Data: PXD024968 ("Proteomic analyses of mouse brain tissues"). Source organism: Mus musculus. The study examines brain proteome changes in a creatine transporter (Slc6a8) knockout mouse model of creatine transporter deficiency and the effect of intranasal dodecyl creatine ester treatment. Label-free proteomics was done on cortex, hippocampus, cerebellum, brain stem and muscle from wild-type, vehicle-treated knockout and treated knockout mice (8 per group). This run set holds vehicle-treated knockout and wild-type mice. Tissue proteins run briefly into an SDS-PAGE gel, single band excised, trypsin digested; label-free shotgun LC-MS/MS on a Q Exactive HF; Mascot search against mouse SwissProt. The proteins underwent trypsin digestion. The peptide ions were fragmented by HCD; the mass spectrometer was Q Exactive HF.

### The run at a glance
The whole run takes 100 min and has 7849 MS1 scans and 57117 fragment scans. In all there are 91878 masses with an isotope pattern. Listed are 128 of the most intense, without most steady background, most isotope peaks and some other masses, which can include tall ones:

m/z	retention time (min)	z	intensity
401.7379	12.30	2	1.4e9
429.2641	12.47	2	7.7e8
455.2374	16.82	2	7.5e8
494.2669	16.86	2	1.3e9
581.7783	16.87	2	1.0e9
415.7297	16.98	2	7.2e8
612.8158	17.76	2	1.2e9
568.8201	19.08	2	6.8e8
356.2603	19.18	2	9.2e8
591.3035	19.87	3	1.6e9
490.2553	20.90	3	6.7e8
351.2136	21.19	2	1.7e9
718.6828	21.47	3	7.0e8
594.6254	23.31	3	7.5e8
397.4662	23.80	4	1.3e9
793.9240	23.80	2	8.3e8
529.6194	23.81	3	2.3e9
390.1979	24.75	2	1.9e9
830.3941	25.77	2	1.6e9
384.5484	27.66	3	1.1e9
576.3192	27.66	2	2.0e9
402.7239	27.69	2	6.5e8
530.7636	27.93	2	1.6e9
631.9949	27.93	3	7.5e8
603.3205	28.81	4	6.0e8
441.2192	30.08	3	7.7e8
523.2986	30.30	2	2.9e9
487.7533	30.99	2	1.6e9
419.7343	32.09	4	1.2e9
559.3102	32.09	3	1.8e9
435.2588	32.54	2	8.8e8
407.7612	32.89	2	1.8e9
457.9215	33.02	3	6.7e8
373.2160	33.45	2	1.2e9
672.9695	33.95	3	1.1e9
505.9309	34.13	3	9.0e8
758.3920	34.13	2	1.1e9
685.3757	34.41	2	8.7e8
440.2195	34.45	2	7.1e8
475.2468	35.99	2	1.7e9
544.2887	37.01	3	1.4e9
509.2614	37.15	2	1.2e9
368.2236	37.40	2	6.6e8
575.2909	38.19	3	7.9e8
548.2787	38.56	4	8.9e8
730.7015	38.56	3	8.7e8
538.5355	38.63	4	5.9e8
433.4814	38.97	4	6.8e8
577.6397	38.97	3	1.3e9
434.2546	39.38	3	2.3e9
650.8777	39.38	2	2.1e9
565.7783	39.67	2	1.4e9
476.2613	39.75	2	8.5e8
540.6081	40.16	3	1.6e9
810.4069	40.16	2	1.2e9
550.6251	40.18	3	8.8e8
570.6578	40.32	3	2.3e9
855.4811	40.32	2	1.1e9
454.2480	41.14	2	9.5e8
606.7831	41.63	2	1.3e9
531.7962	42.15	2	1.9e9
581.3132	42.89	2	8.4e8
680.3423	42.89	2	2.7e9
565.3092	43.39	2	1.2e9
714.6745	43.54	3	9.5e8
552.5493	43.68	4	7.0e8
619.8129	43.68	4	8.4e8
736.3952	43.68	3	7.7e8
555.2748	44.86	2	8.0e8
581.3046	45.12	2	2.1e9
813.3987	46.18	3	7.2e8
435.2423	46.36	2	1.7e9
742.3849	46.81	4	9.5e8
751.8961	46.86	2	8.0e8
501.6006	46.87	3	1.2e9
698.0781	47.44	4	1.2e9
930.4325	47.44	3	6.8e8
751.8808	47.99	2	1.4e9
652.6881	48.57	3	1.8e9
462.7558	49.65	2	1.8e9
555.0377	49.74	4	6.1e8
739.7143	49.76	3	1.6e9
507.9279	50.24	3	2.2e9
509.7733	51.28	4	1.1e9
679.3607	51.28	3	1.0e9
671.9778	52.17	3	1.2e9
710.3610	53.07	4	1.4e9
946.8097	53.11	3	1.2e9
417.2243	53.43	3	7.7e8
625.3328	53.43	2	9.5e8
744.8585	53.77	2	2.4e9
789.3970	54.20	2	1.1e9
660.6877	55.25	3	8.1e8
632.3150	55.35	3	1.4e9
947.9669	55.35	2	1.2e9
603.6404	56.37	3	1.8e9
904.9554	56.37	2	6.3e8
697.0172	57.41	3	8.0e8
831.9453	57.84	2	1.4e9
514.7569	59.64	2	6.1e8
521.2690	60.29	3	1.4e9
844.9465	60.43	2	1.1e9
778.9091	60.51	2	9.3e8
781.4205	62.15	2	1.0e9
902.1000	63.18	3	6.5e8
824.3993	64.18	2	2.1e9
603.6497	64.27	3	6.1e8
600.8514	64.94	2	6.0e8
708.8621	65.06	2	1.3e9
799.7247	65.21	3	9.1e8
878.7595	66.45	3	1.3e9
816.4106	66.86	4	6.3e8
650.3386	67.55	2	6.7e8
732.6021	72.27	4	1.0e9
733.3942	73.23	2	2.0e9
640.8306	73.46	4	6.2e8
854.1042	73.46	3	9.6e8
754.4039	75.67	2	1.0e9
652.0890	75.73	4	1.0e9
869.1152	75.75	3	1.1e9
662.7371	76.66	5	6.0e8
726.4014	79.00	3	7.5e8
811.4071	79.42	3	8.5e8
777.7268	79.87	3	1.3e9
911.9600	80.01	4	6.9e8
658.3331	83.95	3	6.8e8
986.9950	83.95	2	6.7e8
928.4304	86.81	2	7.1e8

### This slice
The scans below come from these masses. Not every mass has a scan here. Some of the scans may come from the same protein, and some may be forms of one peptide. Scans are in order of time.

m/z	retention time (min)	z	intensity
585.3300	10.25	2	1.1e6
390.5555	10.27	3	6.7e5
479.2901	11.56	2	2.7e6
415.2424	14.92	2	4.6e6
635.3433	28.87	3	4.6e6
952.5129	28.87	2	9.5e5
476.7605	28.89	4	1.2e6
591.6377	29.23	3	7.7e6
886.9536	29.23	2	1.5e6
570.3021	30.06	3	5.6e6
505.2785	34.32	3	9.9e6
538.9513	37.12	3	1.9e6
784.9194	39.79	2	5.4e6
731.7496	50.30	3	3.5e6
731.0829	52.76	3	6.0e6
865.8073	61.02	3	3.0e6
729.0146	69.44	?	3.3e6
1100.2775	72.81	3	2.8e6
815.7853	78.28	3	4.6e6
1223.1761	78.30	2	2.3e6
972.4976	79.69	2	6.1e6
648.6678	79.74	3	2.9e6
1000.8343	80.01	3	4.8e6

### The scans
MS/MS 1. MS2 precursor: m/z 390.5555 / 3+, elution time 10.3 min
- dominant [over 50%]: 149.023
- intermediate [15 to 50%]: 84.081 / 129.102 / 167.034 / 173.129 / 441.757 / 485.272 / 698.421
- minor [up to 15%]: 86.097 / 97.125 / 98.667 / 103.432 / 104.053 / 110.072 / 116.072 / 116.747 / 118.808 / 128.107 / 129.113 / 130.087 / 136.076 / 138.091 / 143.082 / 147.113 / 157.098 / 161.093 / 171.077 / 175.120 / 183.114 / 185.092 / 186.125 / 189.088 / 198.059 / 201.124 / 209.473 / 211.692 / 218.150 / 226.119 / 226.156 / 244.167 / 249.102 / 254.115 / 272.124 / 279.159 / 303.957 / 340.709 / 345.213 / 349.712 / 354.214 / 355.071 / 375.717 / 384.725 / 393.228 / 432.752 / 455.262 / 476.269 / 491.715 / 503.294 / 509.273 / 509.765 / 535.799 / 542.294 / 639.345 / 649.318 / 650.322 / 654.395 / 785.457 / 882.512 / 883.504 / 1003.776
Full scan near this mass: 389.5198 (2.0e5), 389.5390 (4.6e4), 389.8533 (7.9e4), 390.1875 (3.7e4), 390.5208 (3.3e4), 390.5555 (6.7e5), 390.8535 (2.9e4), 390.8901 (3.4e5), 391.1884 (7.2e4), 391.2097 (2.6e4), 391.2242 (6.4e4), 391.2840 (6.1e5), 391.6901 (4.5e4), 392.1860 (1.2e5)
Fragment annotation: 84.08 (imm K-NH3); 129.10 (y1-H2O+); 130.09 (y1-NH3+); 147.11 (y1+); 173.13 (a2+); 183.11 (b2-H2O+); 201.12 (b2+); 226.16 (y2-H2O+); 244.17 (y2+); 254.12 (int(SPS-H2O)); 272.12 (int(SPS)); 340.71 (y6-H2O++); 345.21 (y3+); 349.71 (y6++); 354.21 (int(PQK)); 393.23 (y7++); 432.75 (y8-H2O++); 441.76 (y8++); 455.26 (int(PQKT)); 476.27 (y9-H2O++); 485.27 (y9++); 535.80 (y10++); 639.35 (int(PSPQKT)); 698.42 (y6+); 785.46 (y7+); 882.51 (y8+)
Leading candidate: VTSPSPQKTPK
Match probability: 99%

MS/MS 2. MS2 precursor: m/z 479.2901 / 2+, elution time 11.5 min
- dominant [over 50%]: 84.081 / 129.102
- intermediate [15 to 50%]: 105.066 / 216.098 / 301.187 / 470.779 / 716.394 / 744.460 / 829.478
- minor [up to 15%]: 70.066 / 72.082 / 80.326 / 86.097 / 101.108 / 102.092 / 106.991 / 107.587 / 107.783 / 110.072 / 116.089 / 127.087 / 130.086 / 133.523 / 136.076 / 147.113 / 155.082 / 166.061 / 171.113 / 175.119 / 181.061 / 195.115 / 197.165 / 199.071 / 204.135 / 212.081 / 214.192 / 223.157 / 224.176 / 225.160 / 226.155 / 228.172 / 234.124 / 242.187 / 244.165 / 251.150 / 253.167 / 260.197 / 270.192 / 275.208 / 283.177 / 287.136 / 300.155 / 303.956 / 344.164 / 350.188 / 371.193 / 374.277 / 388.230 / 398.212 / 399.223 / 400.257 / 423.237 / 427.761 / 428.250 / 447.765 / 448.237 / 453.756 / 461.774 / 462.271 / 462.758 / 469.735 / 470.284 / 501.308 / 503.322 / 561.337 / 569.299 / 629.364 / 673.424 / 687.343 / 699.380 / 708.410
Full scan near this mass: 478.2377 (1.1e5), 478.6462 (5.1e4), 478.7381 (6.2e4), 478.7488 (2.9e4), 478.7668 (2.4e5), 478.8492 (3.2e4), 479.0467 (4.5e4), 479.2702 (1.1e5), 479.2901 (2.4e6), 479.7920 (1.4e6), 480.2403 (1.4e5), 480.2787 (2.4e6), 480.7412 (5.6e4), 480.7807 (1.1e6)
Fragment annotation: 70.07 (imm P); 72.08 (imm V); 84.08 (imm K-NH3); 86.10 (imm L/I); 101.11 (a1+); 129.10 (y1-H2O+); 130.09 (y1-NH3+); 147.11 (y1+); 214.19 (a2+); 224.18 (b2-H2O+); 225.16 (b2-NH3+); 226.16 (y2-H2O+); 242.19 (b2+); 244.17 (y2+); 283.18 (y3-H2O+); 301.19 (y3+); 350.19 (y7-NH3++); 400.26 (y4+); 470.28 (p-H2O++); 470.78 (p-NH3++); 501.31 (y5+); 629.36 (y6+); 716.39 (y7+); 829.48 (y8+)
Leading candidate: KLSQTVGPK
Match probability: 99%

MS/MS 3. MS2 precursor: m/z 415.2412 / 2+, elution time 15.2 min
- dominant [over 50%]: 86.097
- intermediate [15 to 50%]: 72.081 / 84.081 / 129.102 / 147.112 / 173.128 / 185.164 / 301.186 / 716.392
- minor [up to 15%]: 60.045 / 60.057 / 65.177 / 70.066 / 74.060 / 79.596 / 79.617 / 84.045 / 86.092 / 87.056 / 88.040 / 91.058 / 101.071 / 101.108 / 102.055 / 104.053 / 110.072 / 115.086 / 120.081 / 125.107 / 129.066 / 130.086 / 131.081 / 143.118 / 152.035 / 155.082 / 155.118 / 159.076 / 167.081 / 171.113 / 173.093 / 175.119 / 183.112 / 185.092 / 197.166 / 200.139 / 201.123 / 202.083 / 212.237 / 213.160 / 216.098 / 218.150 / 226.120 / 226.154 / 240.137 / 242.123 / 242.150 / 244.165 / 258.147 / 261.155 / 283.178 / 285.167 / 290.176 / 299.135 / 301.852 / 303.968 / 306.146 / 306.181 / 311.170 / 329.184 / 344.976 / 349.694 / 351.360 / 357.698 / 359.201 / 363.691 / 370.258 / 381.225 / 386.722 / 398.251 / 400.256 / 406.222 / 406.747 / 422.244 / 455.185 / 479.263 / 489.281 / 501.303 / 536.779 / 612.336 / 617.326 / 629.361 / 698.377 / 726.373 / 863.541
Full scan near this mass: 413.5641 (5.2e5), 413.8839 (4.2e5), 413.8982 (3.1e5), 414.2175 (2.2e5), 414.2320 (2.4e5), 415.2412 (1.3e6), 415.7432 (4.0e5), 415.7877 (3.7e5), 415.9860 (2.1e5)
Against scan 2, this peptide measures about 128.10 Da lighter. Shared peaks include that scan's y1+, y2+, y3+, y4+, y5+, y6+ and y7+.
Fragment annotation: 60.05 (imm S); 70.07 (imm P); 72.08 (imm V); 74.06 (imm T); 84.05 (imm Q-NH3); 84.08 (imm K-NH3); 86.10 (imm L/I); 101.07 (imm Q); 101.11 (imm K); 129.10 (y1-H2O+); 130.09 (y1-NH3+); 147.11 (y1+); 155.08 (int(GP)); 173.13 (a2+); 183.11 (b2-H2O+); 201.12 (b2+); 216.10 (int(SQ)); 226.15 (y2-H2O+); 242.15 (y5-H2O++); 244.17 (y2+); 258.15 (int(TVG)); 283.18 (y3-H2O+); 301.19 (y3+); 306.18 (y6-H2O++); 311.17 (b3-H2O+); 329.18 (b3+); 349.69 (y7-H2O++); 400.26 (y4+); 501.30 (y5+); 612.34 (y6-NH3+); 629.36 (y6+); 698.38 (y7-H2O+); 716.39 (y7+)
Leading candidate: LSQTVGPK
Match probability: 99%

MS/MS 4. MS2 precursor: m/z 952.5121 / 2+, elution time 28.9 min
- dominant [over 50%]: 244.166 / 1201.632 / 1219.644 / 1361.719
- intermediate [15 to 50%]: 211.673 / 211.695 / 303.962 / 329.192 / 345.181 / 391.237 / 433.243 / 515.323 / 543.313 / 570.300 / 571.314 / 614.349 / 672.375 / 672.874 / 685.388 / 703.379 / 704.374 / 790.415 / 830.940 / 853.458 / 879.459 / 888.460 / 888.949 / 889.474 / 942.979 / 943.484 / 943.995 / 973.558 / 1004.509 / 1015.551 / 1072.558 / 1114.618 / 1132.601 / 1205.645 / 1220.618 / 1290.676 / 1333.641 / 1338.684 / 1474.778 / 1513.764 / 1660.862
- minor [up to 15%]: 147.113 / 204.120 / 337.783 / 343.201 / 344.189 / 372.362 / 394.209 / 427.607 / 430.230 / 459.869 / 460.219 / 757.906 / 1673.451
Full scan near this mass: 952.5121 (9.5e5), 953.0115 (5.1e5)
Fragment annotation: 147.11 (y1+); 244.17 (y2+); 343.20 (int(KDV)); 391.24 (y3+); 430.23 (b4+); 460.22 (int(PSQF)); 515.32 (a5+); 543.31 (b5+); 614.35 (b6+); 685.39 (b7+); 703.38 (y6+); 790.42 (y7+); 830.94 (b16++); 879.46 (b17++); 888.46 (y17++); 889.47 (y8+); 944.00 (p-NH3++); 1004.51 (y9+); 1015.55 (b10+); 1114.62 (b11+); 1132.60 (y10+); 1201.63 (b12+); 1219.64 (y11+); 1290.68 (y12+); 1361.72 (y13+); 1474.78 (y14+); 1513.76 (b15+); 1660.86 (b16+)
Leading candidate: KATEIAASKDVSPSQFPK
Match probability: 99%

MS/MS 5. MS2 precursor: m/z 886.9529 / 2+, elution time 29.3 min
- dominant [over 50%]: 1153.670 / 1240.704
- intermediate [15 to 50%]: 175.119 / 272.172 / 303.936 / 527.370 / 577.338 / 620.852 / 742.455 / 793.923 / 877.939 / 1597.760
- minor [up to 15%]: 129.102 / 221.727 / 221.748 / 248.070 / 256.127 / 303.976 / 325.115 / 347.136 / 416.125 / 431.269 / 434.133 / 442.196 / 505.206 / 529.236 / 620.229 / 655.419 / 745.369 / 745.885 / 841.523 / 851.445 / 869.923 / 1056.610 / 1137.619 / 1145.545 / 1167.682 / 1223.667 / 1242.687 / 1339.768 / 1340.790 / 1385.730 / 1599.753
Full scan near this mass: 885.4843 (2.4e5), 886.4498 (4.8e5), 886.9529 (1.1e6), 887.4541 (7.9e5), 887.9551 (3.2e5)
Fragment annotation: 175.12 (y1+); 248.07 (int(SC[Carbamidomethyl])); 347.14 (int(SC[Carbamidomethyl]V)); 416.13 (b4-H2O+); 434.13 (b4+); 527.37 (y4+); 577.34 (y10++); 620.23 (b6+); 620.85 (y11++); 655.42 (y5+); 742.46 (y6+); 793.92 (y14++); 841.52 (y7+); 851.45 (y15++); 877.94 (p-H2O++); 1056.61 (y9+); 1153.67 (y10+); 1223.67 (y11-NH3+); 1240.70 (y11+); 1339.77 (y12+)
Leading candidate: ADSC[Carbamidomethyl]VSPNTVSQPLK[Methyl]R
Match probability: 85%
Competing matches: other (15%)

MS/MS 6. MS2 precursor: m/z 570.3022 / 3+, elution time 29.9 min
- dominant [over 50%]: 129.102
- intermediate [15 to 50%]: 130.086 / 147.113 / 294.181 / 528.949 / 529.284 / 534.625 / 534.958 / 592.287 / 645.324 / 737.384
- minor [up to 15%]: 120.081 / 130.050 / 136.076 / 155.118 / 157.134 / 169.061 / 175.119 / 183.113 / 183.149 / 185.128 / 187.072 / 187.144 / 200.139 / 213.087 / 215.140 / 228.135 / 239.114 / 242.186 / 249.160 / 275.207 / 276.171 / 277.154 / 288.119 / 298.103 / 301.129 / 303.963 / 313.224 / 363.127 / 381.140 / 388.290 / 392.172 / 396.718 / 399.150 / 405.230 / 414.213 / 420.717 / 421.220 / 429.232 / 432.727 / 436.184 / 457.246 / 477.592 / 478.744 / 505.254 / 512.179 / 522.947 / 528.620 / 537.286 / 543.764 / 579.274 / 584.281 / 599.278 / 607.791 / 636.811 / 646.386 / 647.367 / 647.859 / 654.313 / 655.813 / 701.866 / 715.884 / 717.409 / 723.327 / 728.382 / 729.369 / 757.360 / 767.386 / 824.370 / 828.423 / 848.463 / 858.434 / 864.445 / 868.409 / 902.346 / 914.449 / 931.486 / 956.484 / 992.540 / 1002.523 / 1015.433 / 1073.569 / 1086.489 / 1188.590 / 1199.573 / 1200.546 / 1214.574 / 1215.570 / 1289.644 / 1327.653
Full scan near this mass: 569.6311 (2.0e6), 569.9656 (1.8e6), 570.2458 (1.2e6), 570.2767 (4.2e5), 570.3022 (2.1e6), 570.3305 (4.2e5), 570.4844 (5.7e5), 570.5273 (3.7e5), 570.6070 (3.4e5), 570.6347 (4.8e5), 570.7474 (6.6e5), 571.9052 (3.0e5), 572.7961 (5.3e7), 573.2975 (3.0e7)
Fragment annotation: no ion series assigned
Leading candidate: unassigned

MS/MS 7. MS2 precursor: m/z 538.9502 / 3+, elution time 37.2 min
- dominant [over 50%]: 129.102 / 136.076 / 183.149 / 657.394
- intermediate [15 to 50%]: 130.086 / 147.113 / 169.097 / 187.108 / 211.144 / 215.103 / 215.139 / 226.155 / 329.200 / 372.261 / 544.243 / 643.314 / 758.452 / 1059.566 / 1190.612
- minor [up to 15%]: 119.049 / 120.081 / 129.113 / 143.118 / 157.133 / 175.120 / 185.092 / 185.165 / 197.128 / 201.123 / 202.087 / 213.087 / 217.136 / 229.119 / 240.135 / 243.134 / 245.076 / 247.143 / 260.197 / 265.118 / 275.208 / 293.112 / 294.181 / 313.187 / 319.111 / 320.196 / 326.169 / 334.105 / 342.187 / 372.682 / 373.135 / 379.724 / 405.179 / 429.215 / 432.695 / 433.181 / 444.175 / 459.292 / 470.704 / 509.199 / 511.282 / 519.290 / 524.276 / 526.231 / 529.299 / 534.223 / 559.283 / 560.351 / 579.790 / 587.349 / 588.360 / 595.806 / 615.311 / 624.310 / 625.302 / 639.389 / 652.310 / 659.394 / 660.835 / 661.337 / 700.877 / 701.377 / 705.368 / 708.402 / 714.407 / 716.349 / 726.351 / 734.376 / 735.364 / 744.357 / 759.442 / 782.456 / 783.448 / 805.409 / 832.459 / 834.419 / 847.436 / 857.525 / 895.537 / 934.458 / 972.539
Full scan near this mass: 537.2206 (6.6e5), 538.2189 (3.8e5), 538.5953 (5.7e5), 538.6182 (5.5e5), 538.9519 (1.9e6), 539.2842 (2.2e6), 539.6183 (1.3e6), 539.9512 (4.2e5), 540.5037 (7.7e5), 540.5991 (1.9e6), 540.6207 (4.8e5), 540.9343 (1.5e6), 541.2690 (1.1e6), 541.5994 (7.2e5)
Fragment annotation: 129.10 (y1-H2O+); 130.09 (y1-NH3+); 147.11 (y1+); 187.11 (a2+); 215.10 (b2+); 275.21 (y2+); 313.19 (int(SPK)); 320.20 (y6-H2O++); 326.17 (int(DPI)); 329.20 (y6++); 334.11 (int(MSD)); 342.19 (int(PIM)); 372.26 (y3+); 379.72 (y7++); 429.22 (int(PIMS)); 459.29 (y4+); 544.24 (int(PIMSD)); 595.81 (y11++); 625.30 (b6-H2O+); 639.39 (y6-H2O+); 643.31 (b6+); 657.39 (y6+); 700.88 (y13++); 701.38 (y13++ iso1); 726.35 (b14-NH3++); 972.54 (y9+); 1059.57 (y10+); 1190.61 (y11+)
Leading candidate: VDPIMSDVTPTSPKK
Match probability: 99%

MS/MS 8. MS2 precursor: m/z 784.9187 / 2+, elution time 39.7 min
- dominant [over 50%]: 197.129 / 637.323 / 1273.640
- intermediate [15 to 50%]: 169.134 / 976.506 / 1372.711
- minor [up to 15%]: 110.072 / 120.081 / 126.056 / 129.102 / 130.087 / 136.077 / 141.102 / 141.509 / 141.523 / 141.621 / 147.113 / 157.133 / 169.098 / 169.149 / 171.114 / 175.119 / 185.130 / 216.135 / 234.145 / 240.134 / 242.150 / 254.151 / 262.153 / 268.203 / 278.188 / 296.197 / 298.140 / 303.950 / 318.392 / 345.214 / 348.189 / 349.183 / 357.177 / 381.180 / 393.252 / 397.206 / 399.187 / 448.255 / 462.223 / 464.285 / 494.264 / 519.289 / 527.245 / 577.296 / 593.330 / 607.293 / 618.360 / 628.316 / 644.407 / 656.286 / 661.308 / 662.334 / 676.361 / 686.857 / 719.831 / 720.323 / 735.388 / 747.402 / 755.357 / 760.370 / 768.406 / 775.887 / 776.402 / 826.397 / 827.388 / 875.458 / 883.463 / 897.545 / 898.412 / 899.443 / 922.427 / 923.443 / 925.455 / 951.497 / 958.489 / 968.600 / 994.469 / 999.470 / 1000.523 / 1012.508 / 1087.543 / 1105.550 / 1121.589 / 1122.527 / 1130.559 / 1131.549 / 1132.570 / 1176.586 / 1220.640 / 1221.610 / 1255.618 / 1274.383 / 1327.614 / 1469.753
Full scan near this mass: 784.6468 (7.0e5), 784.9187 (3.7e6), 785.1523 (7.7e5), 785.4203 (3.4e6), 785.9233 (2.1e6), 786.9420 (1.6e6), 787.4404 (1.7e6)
Fragment annotation: 141.10 (int(PA-CO)); 169.10 (int(PA)); 169.13 (a2+); 171.11 (int(VA)); 175.12 (y1+); 197.13 (b2+); 262.15 (y2+); 268.20 (a3+); 278.19 (b3-H2O+); 296.20 (b3+); 298.14 (int(PAE)); 349.18 (y3+); 357.18 (int(QEV)); 393.25 (b4+); 397.21 (int(VPAE)); 399.19 (int(PAET)); 448.26 (y4+); 464.29 (b5+); 494.26 (int(PVPAE)); 519.29 (y5+); 527.25 (int(PAETQ)); 593.33 (b6+); 618.36 (y6+); 628.32 (y12-H2O++); 637.32 (y12++); 656.29 (int(PAETQE)); 676.36 (b7-H2O+); 686.86 (y13++); 735.39 (y14++); 747.40 (y7+); 776.40 (p-NH3++); 875.46 (y8+); 958.49 (y9-H2O+); 976.51 (y9+); 1087.54 (y10-H2O+); 1105.55 (y10+); 1121.59 (b11+); 1176.59 (y11+); 1255.62 (y12-H2O+); 1273.64 (y12+); 1372.71 (y13+); 1469.75 (y14+)
Leading candidate: VPVPAETQEVAVSSR
Match probability: 99%

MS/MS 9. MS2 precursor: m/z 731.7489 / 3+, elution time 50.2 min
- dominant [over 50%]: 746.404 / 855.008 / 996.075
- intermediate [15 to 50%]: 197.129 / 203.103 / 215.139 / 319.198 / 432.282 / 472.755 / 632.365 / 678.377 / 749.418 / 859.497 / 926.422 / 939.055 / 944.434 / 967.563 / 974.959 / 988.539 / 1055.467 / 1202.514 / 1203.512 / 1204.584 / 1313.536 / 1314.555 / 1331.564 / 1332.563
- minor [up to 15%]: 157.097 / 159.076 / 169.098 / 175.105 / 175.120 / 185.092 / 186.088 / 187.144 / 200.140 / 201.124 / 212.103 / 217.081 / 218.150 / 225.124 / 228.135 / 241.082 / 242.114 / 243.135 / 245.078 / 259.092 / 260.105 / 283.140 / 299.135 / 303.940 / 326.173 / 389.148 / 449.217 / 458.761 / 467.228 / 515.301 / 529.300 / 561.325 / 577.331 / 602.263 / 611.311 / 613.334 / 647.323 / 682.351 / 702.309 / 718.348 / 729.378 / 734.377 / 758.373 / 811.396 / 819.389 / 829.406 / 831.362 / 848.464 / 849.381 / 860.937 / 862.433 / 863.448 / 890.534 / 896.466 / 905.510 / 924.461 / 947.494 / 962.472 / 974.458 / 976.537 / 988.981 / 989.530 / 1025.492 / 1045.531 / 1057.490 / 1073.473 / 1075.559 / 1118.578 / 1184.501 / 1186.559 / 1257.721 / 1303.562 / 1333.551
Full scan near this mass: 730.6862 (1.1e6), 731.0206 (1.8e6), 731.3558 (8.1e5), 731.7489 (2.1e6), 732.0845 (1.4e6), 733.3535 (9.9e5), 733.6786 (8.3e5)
Fragment annotation: 175.11 (a2+); 175.12 (y1+); 185.09 (b2-H2O+); 203.10 (b2+); 212.10 (int(GGP)); 228.14 (int(AGV)); 242.11 (b3-H2O+); 283.14 (int(GGPA)); 299.14 (b4-H2O+); 467.23 (b6-H2O+); 577.33 (y5+); 678.38 (y6+); 749.42 (y7+); 855.01 (y17++); 859.50 (b19++); 890.53 (y18++); 905.51 (y9+); 939.06 (y19++); 967.56 (y20++); 976.54 (y10+); 996.08 (y21++); 1257.72 (y13+)
Leading candidate: TTGGPAPVVRPAIAGVATTTSLR
Match probability: 99%
Likely interfering peptide: ELTERAEDEEEINAELTAK (3+, m/z 730.69): 218.15 (y2+); 243.14 (b2+); 319.20 (y3+); 432.28 (y4+); 561.33 (y5+); 632.37 (y6+); 746.40 (y7+); 829.41 (b7+); 944.43 (b8+); 988.54 (y9+); 1073.47 (b9+); 1202.51 (b10+); 1331.56 (b11+)

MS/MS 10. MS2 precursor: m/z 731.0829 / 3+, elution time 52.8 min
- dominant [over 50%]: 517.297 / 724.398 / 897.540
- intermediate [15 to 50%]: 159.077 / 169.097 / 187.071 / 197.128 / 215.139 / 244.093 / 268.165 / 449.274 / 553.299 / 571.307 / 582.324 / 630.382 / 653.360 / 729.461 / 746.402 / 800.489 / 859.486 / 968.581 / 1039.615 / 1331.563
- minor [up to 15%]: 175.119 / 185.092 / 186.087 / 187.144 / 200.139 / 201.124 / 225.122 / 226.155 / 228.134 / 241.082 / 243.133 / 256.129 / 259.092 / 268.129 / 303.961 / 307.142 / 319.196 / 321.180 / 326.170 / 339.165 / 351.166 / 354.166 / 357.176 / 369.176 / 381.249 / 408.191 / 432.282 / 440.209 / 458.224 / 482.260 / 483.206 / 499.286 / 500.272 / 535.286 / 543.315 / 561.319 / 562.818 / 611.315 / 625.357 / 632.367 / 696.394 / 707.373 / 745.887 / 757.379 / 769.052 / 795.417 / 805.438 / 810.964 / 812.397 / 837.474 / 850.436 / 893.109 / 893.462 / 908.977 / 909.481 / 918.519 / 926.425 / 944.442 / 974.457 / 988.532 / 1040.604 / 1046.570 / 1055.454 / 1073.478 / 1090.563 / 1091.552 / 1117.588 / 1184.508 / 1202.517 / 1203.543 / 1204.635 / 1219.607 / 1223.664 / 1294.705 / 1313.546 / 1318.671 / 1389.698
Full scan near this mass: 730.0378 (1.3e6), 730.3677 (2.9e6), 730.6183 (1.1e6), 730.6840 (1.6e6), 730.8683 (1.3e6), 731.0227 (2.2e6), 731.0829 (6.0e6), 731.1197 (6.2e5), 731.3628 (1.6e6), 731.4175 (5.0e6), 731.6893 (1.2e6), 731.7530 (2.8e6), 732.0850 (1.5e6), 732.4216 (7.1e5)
Fragment annotation: 169.10 (b2+); 228.13 (a3+); 256.13 (b3+); 268.17 (int(PAV)); 321.18 (y3+); 339.17 (b4-H2O+); 357.18 (b4+); 381.25 (int(PAVL)); 440.21 (b5-H2O+); 449.27 (y9++); 458.22 (b5+); 499.29 (y5-H2O+); 500.27 (y5-NH3+); 517.30 (y5+); 543.32 (a6+); 553.30 (b6-H2O+); 571.31 (b6+); 582.32 (int(PKENL)); 625.36 (y13-NH3++); 630.38 (y6+); 653.36 (int(PKENLA)); 800.49 (y8+); 810.96 (y16++); 897.54 (y9+); 968.58 (y10+); 1039.62 (y11+); 1223.66 (b12+); 1294.71 (b13+)
Leading candidate: APSTTIPKENLAAPAVLPVSSK
Match probability: 99%
Likely interfering peptide: ELTERAEDEEEINAELTAK (3+, m/z 730.69): 243.13 (b2+); 319.20 (y3+); 432.28 (y4+); 746.40 (y7+); 859.49 (y8+); 988.53 (y9+); 1073.48 (b9+); 1202.52 (b10+); 1331.56 (b11+)

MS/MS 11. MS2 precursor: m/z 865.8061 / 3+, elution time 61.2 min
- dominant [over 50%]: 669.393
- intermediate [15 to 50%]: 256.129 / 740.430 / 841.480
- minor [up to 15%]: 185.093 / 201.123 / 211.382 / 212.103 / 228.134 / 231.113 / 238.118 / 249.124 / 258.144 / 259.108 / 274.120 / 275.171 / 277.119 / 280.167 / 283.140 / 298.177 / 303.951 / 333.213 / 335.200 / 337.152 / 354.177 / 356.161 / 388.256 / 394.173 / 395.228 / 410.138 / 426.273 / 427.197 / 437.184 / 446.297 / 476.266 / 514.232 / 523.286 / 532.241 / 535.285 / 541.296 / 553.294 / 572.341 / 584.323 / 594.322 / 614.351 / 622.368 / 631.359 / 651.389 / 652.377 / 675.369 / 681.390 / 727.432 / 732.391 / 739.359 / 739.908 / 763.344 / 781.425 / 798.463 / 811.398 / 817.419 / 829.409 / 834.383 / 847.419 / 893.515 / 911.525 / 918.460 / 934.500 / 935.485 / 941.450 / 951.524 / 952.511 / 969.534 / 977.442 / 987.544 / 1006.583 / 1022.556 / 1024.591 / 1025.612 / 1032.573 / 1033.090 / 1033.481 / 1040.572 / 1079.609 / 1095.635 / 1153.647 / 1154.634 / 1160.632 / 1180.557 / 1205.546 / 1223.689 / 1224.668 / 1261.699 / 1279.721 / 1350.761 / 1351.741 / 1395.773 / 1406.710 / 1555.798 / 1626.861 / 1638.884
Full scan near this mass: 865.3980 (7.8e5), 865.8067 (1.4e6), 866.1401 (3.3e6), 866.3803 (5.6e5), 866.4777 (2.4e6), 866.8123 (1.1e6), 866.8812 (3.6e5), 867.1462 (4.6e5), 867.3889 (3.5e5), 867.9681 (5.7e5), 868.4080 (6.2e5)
Fragment annotation: 185.09 (int(SP)); 201.12 (int(SI)); 238.12 (int(PAS-H2O)); 249.12 (a2+); 256.13 (int(PAS)); 258.14 (y2-NH3+); 259.11 (b2-H2O+); 275.17 (y2+); 277.12 (b2+); 280.17 (int(PSI-H2O)); 298.18 (int(PSI)); 335.20 (y6++); 356.16 (b3-H2O+); 388.26 (y3+); 395.23 (int(PPSL)); 426.27 (int(PSIK)); 427.20 (b4-H2O+); 476.27 (y9-H2O++); 514.23 (b5-H2O+); 523.29 (int(PPSLQ)); 532.24 (b5+); 553.29 (int(PASPSI)); 572.34 (y5+); 651.39 (y6-H2O+); 669.39 (y6+); 740.43 (y7+); 811.40 (b8-H2O+); 829.41 (b8+); 841.48 (y8+); 951.52 (y9-H2O+); 952.51 (y9-NH3+); 969.53 (y9+); 1022.56 (y10-H2O+); 1040.57 (y10+); 1224.67 (y24-H2O++); 1626.86 (b16+)
Leading candidate: EFPASPSIKPVTTSLAQTAPPSLQK
Match probability: 99%
Likely interfering peptide: AAFDM[Oxidation]FDADGGGDISVK (2+, m/z 866.38): 333.21 (y3+); 446.30 (y4+); 675.37 (y7+); 732.39 (y8+); 847.42 (y9+); 1033.48 (y11+)

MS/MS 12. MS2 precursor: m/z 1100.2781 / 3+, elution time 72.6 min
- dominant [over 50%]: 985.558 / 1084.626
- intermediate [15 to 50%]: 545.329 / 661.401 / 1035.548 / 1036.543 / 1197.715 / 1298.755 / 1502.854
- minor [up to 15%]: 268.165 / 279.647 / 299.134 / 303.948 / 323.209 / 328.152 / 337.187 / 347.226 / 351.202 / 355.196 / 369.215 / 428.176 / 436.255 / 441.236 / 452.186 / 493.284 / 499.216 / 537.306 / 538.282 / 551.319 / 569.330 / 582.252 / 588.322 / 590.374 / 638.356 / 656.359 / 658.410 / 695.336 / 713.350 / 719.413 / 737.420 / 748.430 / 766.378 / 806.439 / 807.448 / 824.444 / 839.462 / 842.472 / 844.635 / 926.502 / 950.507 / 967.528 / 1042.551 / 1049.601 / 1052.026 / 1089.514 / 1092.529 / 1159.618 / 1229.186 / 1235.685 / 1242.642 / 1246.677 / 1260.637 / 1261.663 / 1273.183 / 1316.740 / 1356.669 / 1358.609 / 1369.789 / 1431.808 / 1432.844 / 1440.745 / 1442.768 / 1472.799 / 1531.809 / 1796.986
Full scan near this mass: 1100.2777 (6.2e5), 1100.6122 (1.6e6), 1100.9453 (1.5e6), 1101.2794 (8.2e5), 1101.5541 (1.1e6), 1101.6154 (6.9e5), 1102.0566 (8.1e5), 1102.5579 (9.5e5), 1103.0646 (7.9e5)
Fragment annotation: 268.17 (int(VPA)); 299.13 (int(PSN)); 323.21 (int(PPK)); 328.15 (int(PTE)); 337.19 (b4-H2O+); 347.23 (y3+); 355.20 (b4+); 369.22 (int(PAVT)); 428.18 (int(PSNE)); 436.26 (b5-H2O+); 441.24 (int(PTEI)); 493.28 (y9++); 499.22 (int(PSNEA)); 537.31 (b6-H2O+); 545.33 (y5+); 569.33 (int(PAVTSL)); 658.41 (y6+); 737.42 (b8-H2O+); 824.44 (b9-H2O+); 842.47 (b9+); 967.53 (y9-H2O+); 985.56 (y9+); 1042.55 (b22-H2O++); 1084.63 (y10+); 1197.72 (y11+); 1229.19 (y24++); 1235.69 (b13+); 1298.76 (y12+); 1369.79 (y13+); 1431.81 (b15+); 1472.80 (y29++); 1502.85 (b16+); 1796.99 (y17+)
Leading candidate: SVPAVTSLSPPKAPVAPSNEATIVPTEIPTSLK
Match probability: 90%

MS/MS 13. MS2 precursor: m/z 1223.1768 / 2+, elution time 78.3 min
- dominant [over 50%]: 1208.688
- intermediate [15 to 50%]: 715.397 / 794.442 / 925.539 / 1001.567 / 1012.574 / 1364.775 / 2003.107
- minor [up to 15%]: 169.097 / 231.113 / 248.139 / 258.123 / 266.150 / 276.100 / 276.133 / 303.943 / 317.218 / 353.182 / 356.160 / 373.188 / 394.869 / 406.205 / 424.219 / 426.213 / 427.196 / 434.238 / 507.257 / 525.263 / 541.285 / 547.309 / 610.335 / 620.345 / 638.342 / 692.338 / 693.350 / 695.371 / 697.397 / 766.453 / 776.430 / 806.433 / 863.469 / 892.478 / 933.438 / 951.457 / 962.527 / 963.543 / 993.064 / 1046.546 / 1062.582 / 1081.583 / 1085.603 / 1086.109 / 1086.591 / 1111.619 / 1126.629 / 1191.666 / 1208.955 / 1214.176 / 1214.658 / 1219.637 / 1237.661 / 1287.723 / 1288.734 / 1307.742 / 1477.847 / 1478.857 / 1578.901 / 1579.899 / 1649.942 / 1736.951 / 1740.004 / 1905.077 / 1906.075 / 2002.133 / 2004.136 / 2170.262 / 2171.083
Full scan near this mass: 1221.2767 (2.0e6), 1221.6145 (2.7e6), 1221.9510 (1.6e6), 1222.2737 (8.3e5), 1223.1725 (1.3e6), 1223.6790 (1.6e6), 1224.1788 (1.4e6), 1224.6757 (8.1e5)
Fragment annotation: 169.10 (int(PA)); 248.14 (a2+); 258.12 (b2-H2O+); 266.15 (int(PAP)); 276.13 (b2+); 317.22 (y3+); 353.18 (int(PPAS)); 356.16 (b3-NH3+); 373.19 (b3+); 424.22 (int(PPASA)); 426.21 (b4-H2O+); 427.20 (b4-NH3+); 434.24 (int(PAPPA)); 525.26 (int(PPASAT)); 541.29 (b5+); 547.31 (y5+); 610.34 (a6+); 638.34 (b6+); 692.34 (b7-NH3+); 697.40 (y7-H2O+); 715.40 (y7+); 925.54 (y9+); 951.46 (b10-NH3+); 993.06 (y21-NH3++); 1001.57 (y21++); 1012.57 (y10+); 1081.58 (b11+); 1085.60 (y23++); 1086.11 (y23++ iso1); 1111.62 (y11+); 1191.67 (y12-NH3+); 1208.69 (y12+); 1214.18 (p-H2O++); 1214.66 (p-NH3++); 1219.64 (b13-H2O+); 1237.66 (b13+); 1307.74 (y13+); 1364.78 (y14+); 1477.85 (y15+); 1478.86 (y15+ iso1); 1578.90 (y16+); 1579.90 (y16+ iso1); 1649.94 (y17+); 1736.95 (y18+); 1905.08 (y20+); 1906.08 (y20+ iso1); 2002.13 (y21+)
Leading candidate: QFPAPPASATLGVPVSPLPATEGLK
Match probability: 99%

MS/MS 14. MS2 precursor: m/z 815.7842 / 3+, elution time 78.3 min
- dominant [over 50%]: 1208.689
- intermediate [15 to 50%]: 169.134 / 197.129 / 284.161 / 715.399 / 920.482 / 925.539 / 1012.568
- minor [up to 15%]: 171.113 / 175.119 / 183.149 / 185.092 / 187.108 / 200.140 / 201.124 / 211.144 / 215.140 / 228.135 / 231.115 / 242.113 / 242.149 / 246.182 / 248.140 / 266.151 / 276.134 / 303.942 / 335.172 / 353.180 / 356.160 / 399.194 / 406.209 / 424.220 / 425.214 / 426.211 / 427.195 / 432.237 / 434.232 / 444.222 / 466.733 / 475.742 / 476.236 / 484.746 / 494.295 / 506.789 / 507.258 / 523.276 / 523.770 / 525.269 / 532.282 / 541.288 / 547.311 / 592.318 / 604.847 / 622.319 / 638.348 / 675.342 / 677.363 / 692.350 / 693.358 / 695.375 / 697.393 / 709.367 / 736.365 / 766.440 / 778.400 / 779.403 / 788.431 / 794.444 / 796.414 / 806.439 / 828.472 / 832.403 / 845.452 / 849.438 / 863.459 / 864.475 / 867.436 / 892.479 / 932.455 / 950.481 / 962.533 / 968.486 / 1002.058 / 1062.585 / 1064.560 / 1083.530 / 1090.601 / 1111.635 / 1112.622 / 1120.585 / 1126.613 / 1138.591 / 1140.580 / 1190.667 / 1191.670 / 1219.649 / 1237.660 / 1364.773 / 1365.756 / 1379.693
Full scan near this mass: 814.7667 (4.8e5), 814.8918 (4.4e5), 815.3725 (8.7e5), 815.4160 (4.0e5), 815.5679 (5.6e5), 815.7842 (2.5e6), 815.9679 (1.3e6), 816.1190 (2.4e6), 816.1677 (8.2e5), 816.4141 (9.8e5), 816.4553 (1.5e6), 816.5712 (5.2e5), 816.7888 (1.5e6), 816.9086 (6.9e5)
Same neutral mass as scan 13, at another charge and at about the same time. The peaks in common include that scan's b13+, y5+, y7+, y9+, y10+, y11+, y12+ and y14+.
Fragment annotation: 169.13 (int(VP-CO)); 171.11 (int(LG)); 183.15 (int(PL-CO)); 185.09 (int(SP)); 187.11 (int(VS)); 197.13 (int(VP)); 211.14 (int(PL)); 215.14 (int(TL)); 248.14 (a2+); 266.15 (int(PAP)); 276.13 (b2+); 284.16 (int(PVS)); 353.18 (int(PPAS)); 356.16 (b3-NH3+); 424.22 (int(PPASA)); 426.21 (b4-H2O+); 427.20 (b4-NH3+); 444.22 (b4+); 494.30 (int(PVSPL)); 506.79 (y10++); 525.27 (int(PPASAT)); 547.31 (y5+); 604.85 (y12++); 692.35 (b7-NH3+); 697.39 (y7-H2O+); 709.37 (b7+); 715.40 (y7+); 828.47 (y8+); 867.44 (b9+); 925.54 (y9+); 950.48 (b10-H2O+); 968.49 (b10+); 1012.57 (y10+); 1111.64 (y11+); 1120.59 (b12-H2O+); 1138.59 (b12+); 1190.67 (y12-H2O+); 1191.67 (y12-NH3+); 1208.69 (y12+); 1219.65 (b13-H2O+); 1237.66 (b13+); 1364.77 (y14+)
Leading candidate: QFPAPPASATLGVPVSPLPATEGLK
Match probability: 99%

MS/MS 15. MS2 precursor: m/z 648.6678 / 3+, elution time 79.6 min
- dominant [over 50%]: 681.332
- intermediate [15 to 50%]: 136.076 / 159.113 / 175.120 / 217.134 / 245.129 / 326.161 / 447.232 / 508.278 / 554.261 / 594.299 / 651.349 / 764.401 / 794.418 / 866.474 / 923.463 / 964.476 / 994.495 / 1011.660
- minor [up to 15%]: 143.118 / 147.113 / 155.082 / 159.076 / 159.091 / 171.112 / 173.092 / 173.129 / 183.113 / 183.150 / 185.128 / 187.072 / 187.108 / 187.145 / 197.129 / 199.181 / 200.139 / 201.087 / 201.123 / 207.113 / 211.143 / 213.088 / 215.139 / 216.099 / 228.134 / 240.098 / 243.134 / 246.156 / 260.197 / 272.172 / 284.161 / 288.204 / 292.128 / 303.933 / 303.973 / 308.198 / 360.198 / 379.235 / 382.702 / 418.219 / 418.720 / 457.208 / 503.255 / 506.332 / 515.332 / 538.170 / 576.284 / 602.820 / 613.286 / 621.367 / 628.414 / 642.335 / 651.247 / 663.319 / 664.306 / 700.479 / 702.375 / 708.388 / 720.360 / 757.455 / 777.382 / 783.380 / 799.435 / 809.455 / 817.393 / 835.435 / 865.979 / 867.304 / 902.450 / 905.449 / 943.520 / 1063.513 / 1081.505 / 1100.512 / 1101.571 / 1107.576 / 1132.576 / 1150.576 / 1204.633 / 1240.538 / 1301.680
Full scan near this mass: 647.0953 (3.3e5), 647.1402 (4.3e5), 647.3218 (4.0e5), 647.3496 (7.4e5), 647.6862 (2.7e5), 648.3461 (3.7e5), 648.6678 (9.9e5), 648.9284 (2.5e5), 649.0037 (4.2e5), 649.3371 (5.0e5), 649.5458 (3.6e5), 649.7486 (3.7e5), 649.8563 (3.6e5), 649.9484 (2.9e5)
Fragment annotation: 159.11 (a2+); 173.09 (int(AE-CO)); 173.13 (int(IS-CO)); 175.12 (y1+); 183.11 (int(IS-H2O)); 183.15 (int(PL-CO)); 185.13 (int(LA)); 187.11 (b2+); 197.13 (int(VP)); 201.09 (int(AE)); 201.12 (int(IS)); 211.14 (int(PL)); 213.09 (int(PD)); 215.14 (int(EI-CO)); 217.13 (int(PF-CO)); 243.13 (int(EI)); 245.13 (int(PF)); 246.16 (y2+); 284.16 (b3+); 308.20 (int(PPL)); 360.20 (y3+); 379.24 (int(PPLA)); 447.23 (y4+); 457.21 (int(PFPD)); 508.28 (int(PPLAE)); 554.26 (int(PFPDP)); 576.28 (y5-H2O+); 594.30 (y5+); 602.82 (y11++); 642.34 (y12-H2O++); 651.35 (y12++); 663.32 (y6-H2O+); 664.31 (y6-NH3+); 681.33 (y6+); 777.38 (y7-NH3+); 794.42 (y7+); 905.45 (y8-H2O+); 923.46 (y8+); 994.50 (y9+); 1107.58 (y10+); 1132.58 (b11-H2O+); 1150.58 (b11+); 1204.63 (y11+); 1301.68 (y12+)
Leading candidate: SVPFPDPPLAEISFSNAR
Match probability: 99%

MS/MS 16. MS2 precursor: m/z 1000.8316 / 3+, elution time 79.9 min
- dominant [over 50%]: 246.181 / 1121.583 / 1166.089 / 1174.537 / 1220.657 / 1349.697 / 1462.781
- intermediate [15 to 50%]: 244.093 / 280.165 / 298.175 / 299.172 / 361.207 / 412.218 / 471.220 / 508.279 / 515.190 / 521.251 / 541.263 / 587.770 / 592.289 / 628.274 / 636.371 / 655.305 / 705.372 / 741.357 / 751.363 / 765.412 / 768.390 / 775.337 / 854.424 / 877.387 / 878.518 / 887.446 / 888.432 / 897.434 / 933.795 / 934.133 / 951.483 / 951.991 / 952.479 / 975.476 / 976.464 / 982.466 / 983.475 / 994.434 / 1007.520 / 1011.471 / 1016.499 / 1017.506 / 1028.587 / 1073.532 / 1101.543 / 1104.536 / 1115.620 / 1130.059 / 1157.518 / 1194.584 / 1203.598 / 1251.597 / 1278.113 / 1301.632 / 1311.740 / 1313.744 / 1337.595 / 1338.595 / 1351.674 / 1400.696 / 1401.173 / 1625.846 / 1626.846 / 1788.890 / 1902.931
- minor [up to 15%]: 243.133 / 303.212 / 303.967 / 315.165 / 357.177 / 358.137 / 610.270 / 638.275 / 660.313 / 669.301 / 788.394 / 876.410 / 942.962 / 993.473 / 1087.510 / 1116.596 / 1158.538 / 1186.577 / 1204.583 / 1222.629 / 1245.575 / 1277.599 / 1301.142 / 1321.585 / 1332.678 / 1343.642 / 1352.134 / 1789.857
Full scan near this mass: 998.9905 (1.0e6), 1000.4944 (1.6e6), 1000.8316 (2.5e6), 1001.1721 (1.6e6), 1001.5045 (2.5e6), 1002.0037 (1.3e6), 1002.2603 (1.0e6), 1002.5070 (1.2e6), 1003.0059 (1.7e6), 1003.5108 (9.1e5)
Fragment annotation: 246.18 (y2+); 280.17 (b3-H2O+); 298.18 (b3+); 315.17 (int(TVN)); 357.18 (int(ENL)); 358.14 (int(NEN)); 361.21 (y3+); 412.22 (int(PTVN)); 471.22 (int(NENL)); 508.28 (y4+); 541.26 (int(PTVNE)); 636.37 (y5+); 655.31 (int(PTVNEN)); 765.41 (y6+); 933.80 (y23+++); 934.13 (y23+++ iso1); 942.96 (y15-H2O++); 951.48 (b9-NH3+); 951.99 (y15++); 952.48 (b9-NH3+ iso1); 1016.50 (y16++); 1121.58 (y9+); 1130.06 (y18++); 1194.58 (y19++); 1220.66 (y10+); 1251.60 (y20++); 1301.14 (y21++); 1332.68 (y11-NH3+); 1349.70 (y11+); 1351.67 (y22++); 1462.78 (y12+); 1625.85 (y13+); 1626.85 (y13+ iso1); 1788.89 (y14+); 1902.93 (y15+)
Leading candidate: SIPTVNENLENYYLEVNELEKFDVK via the M+1 peak
Match probability: 60%
Competing matches: SIPTVN[Deamidated]ENLENYYLEVNELEKFDVK (25%); other (15%)
Either deamidation, or the instrument picked a heavier isotope.

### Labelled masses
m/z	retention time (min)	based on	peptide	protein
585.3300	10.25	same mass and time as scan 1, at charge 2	VTSPSPQKTPK	Naca
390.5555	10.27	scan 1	VTSPSPQKTPK	Naca
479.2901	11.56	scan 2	KLSQTVGPK	Naca
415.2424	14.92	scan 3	LSQTVGPK	Naca
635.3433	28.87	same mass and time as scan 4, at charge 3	KATEIAASKDVSPSQFPK	Naca
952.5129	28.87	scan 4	KATEIAASKDVSPSQFPK	Naca
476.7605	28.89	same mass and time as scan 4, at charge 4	KATEIAASKDVSPSQFPK	Naca
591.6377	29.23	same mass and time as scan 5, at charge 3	ADSC[Carbamidomethyl]VSPNTVSQPLK[Methyl]R	Naca
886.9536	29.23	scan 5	ADSC[Carbamidomethyl]VSPNTVSQPLK[Methyl]R	Naca
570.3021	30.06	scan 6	unknown	-
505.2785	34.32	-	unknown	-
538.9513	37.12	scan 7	VDPIMSDVTPTSPKK	Naca
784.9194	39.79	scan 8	VPVPAETQEVAVSSR	Naca
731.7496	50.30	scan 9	TTGGPAPVVRPAIAGVATTTSLR	Naca
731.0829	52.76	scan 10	APSTTIPKENLAAPAVLPVSSK	Naca
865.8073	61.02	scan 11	EFPASPSIKPVTTSLAQTAPPSLQK	Naca
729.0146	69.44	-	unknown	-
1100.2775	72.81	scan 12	SVPAVTSLSPPKAPVAPSNEATIVPTEIPTSLK	Naca
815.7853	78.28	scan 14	QFPAPPASATLGVPVSPLPATEGLK	Naca
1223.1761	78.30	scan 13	QFPAPPASATLGVPVSPLPATEGLK	Naca
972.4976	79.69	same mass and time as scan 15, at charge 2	SVPFPDPPLAEISFSNAR	Naca
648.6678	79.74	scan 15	SVPFPDPPLAEISFSNAR	Naca
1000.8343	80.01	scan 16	SIPTVNENLENYYLEVNELEKFDVK via the M+1 peak (uncertain)	Lum

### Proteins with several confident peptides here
- Scans 1, 2, 3, 4, 5, 7, 8, 9, 10, 11, 12, 13, 14 and 15: 13 peptides of Nascent polypeptide-associated complex subunit alpha, muscle-specific form (Naca, P70670). These scans cover residues 455-479, 540-562, 572-587, 647-664, 811-825, 843-875, 894-904, 918-935, 1435-1443, 1529-1543 and 1600-1646 of its 2187 residues.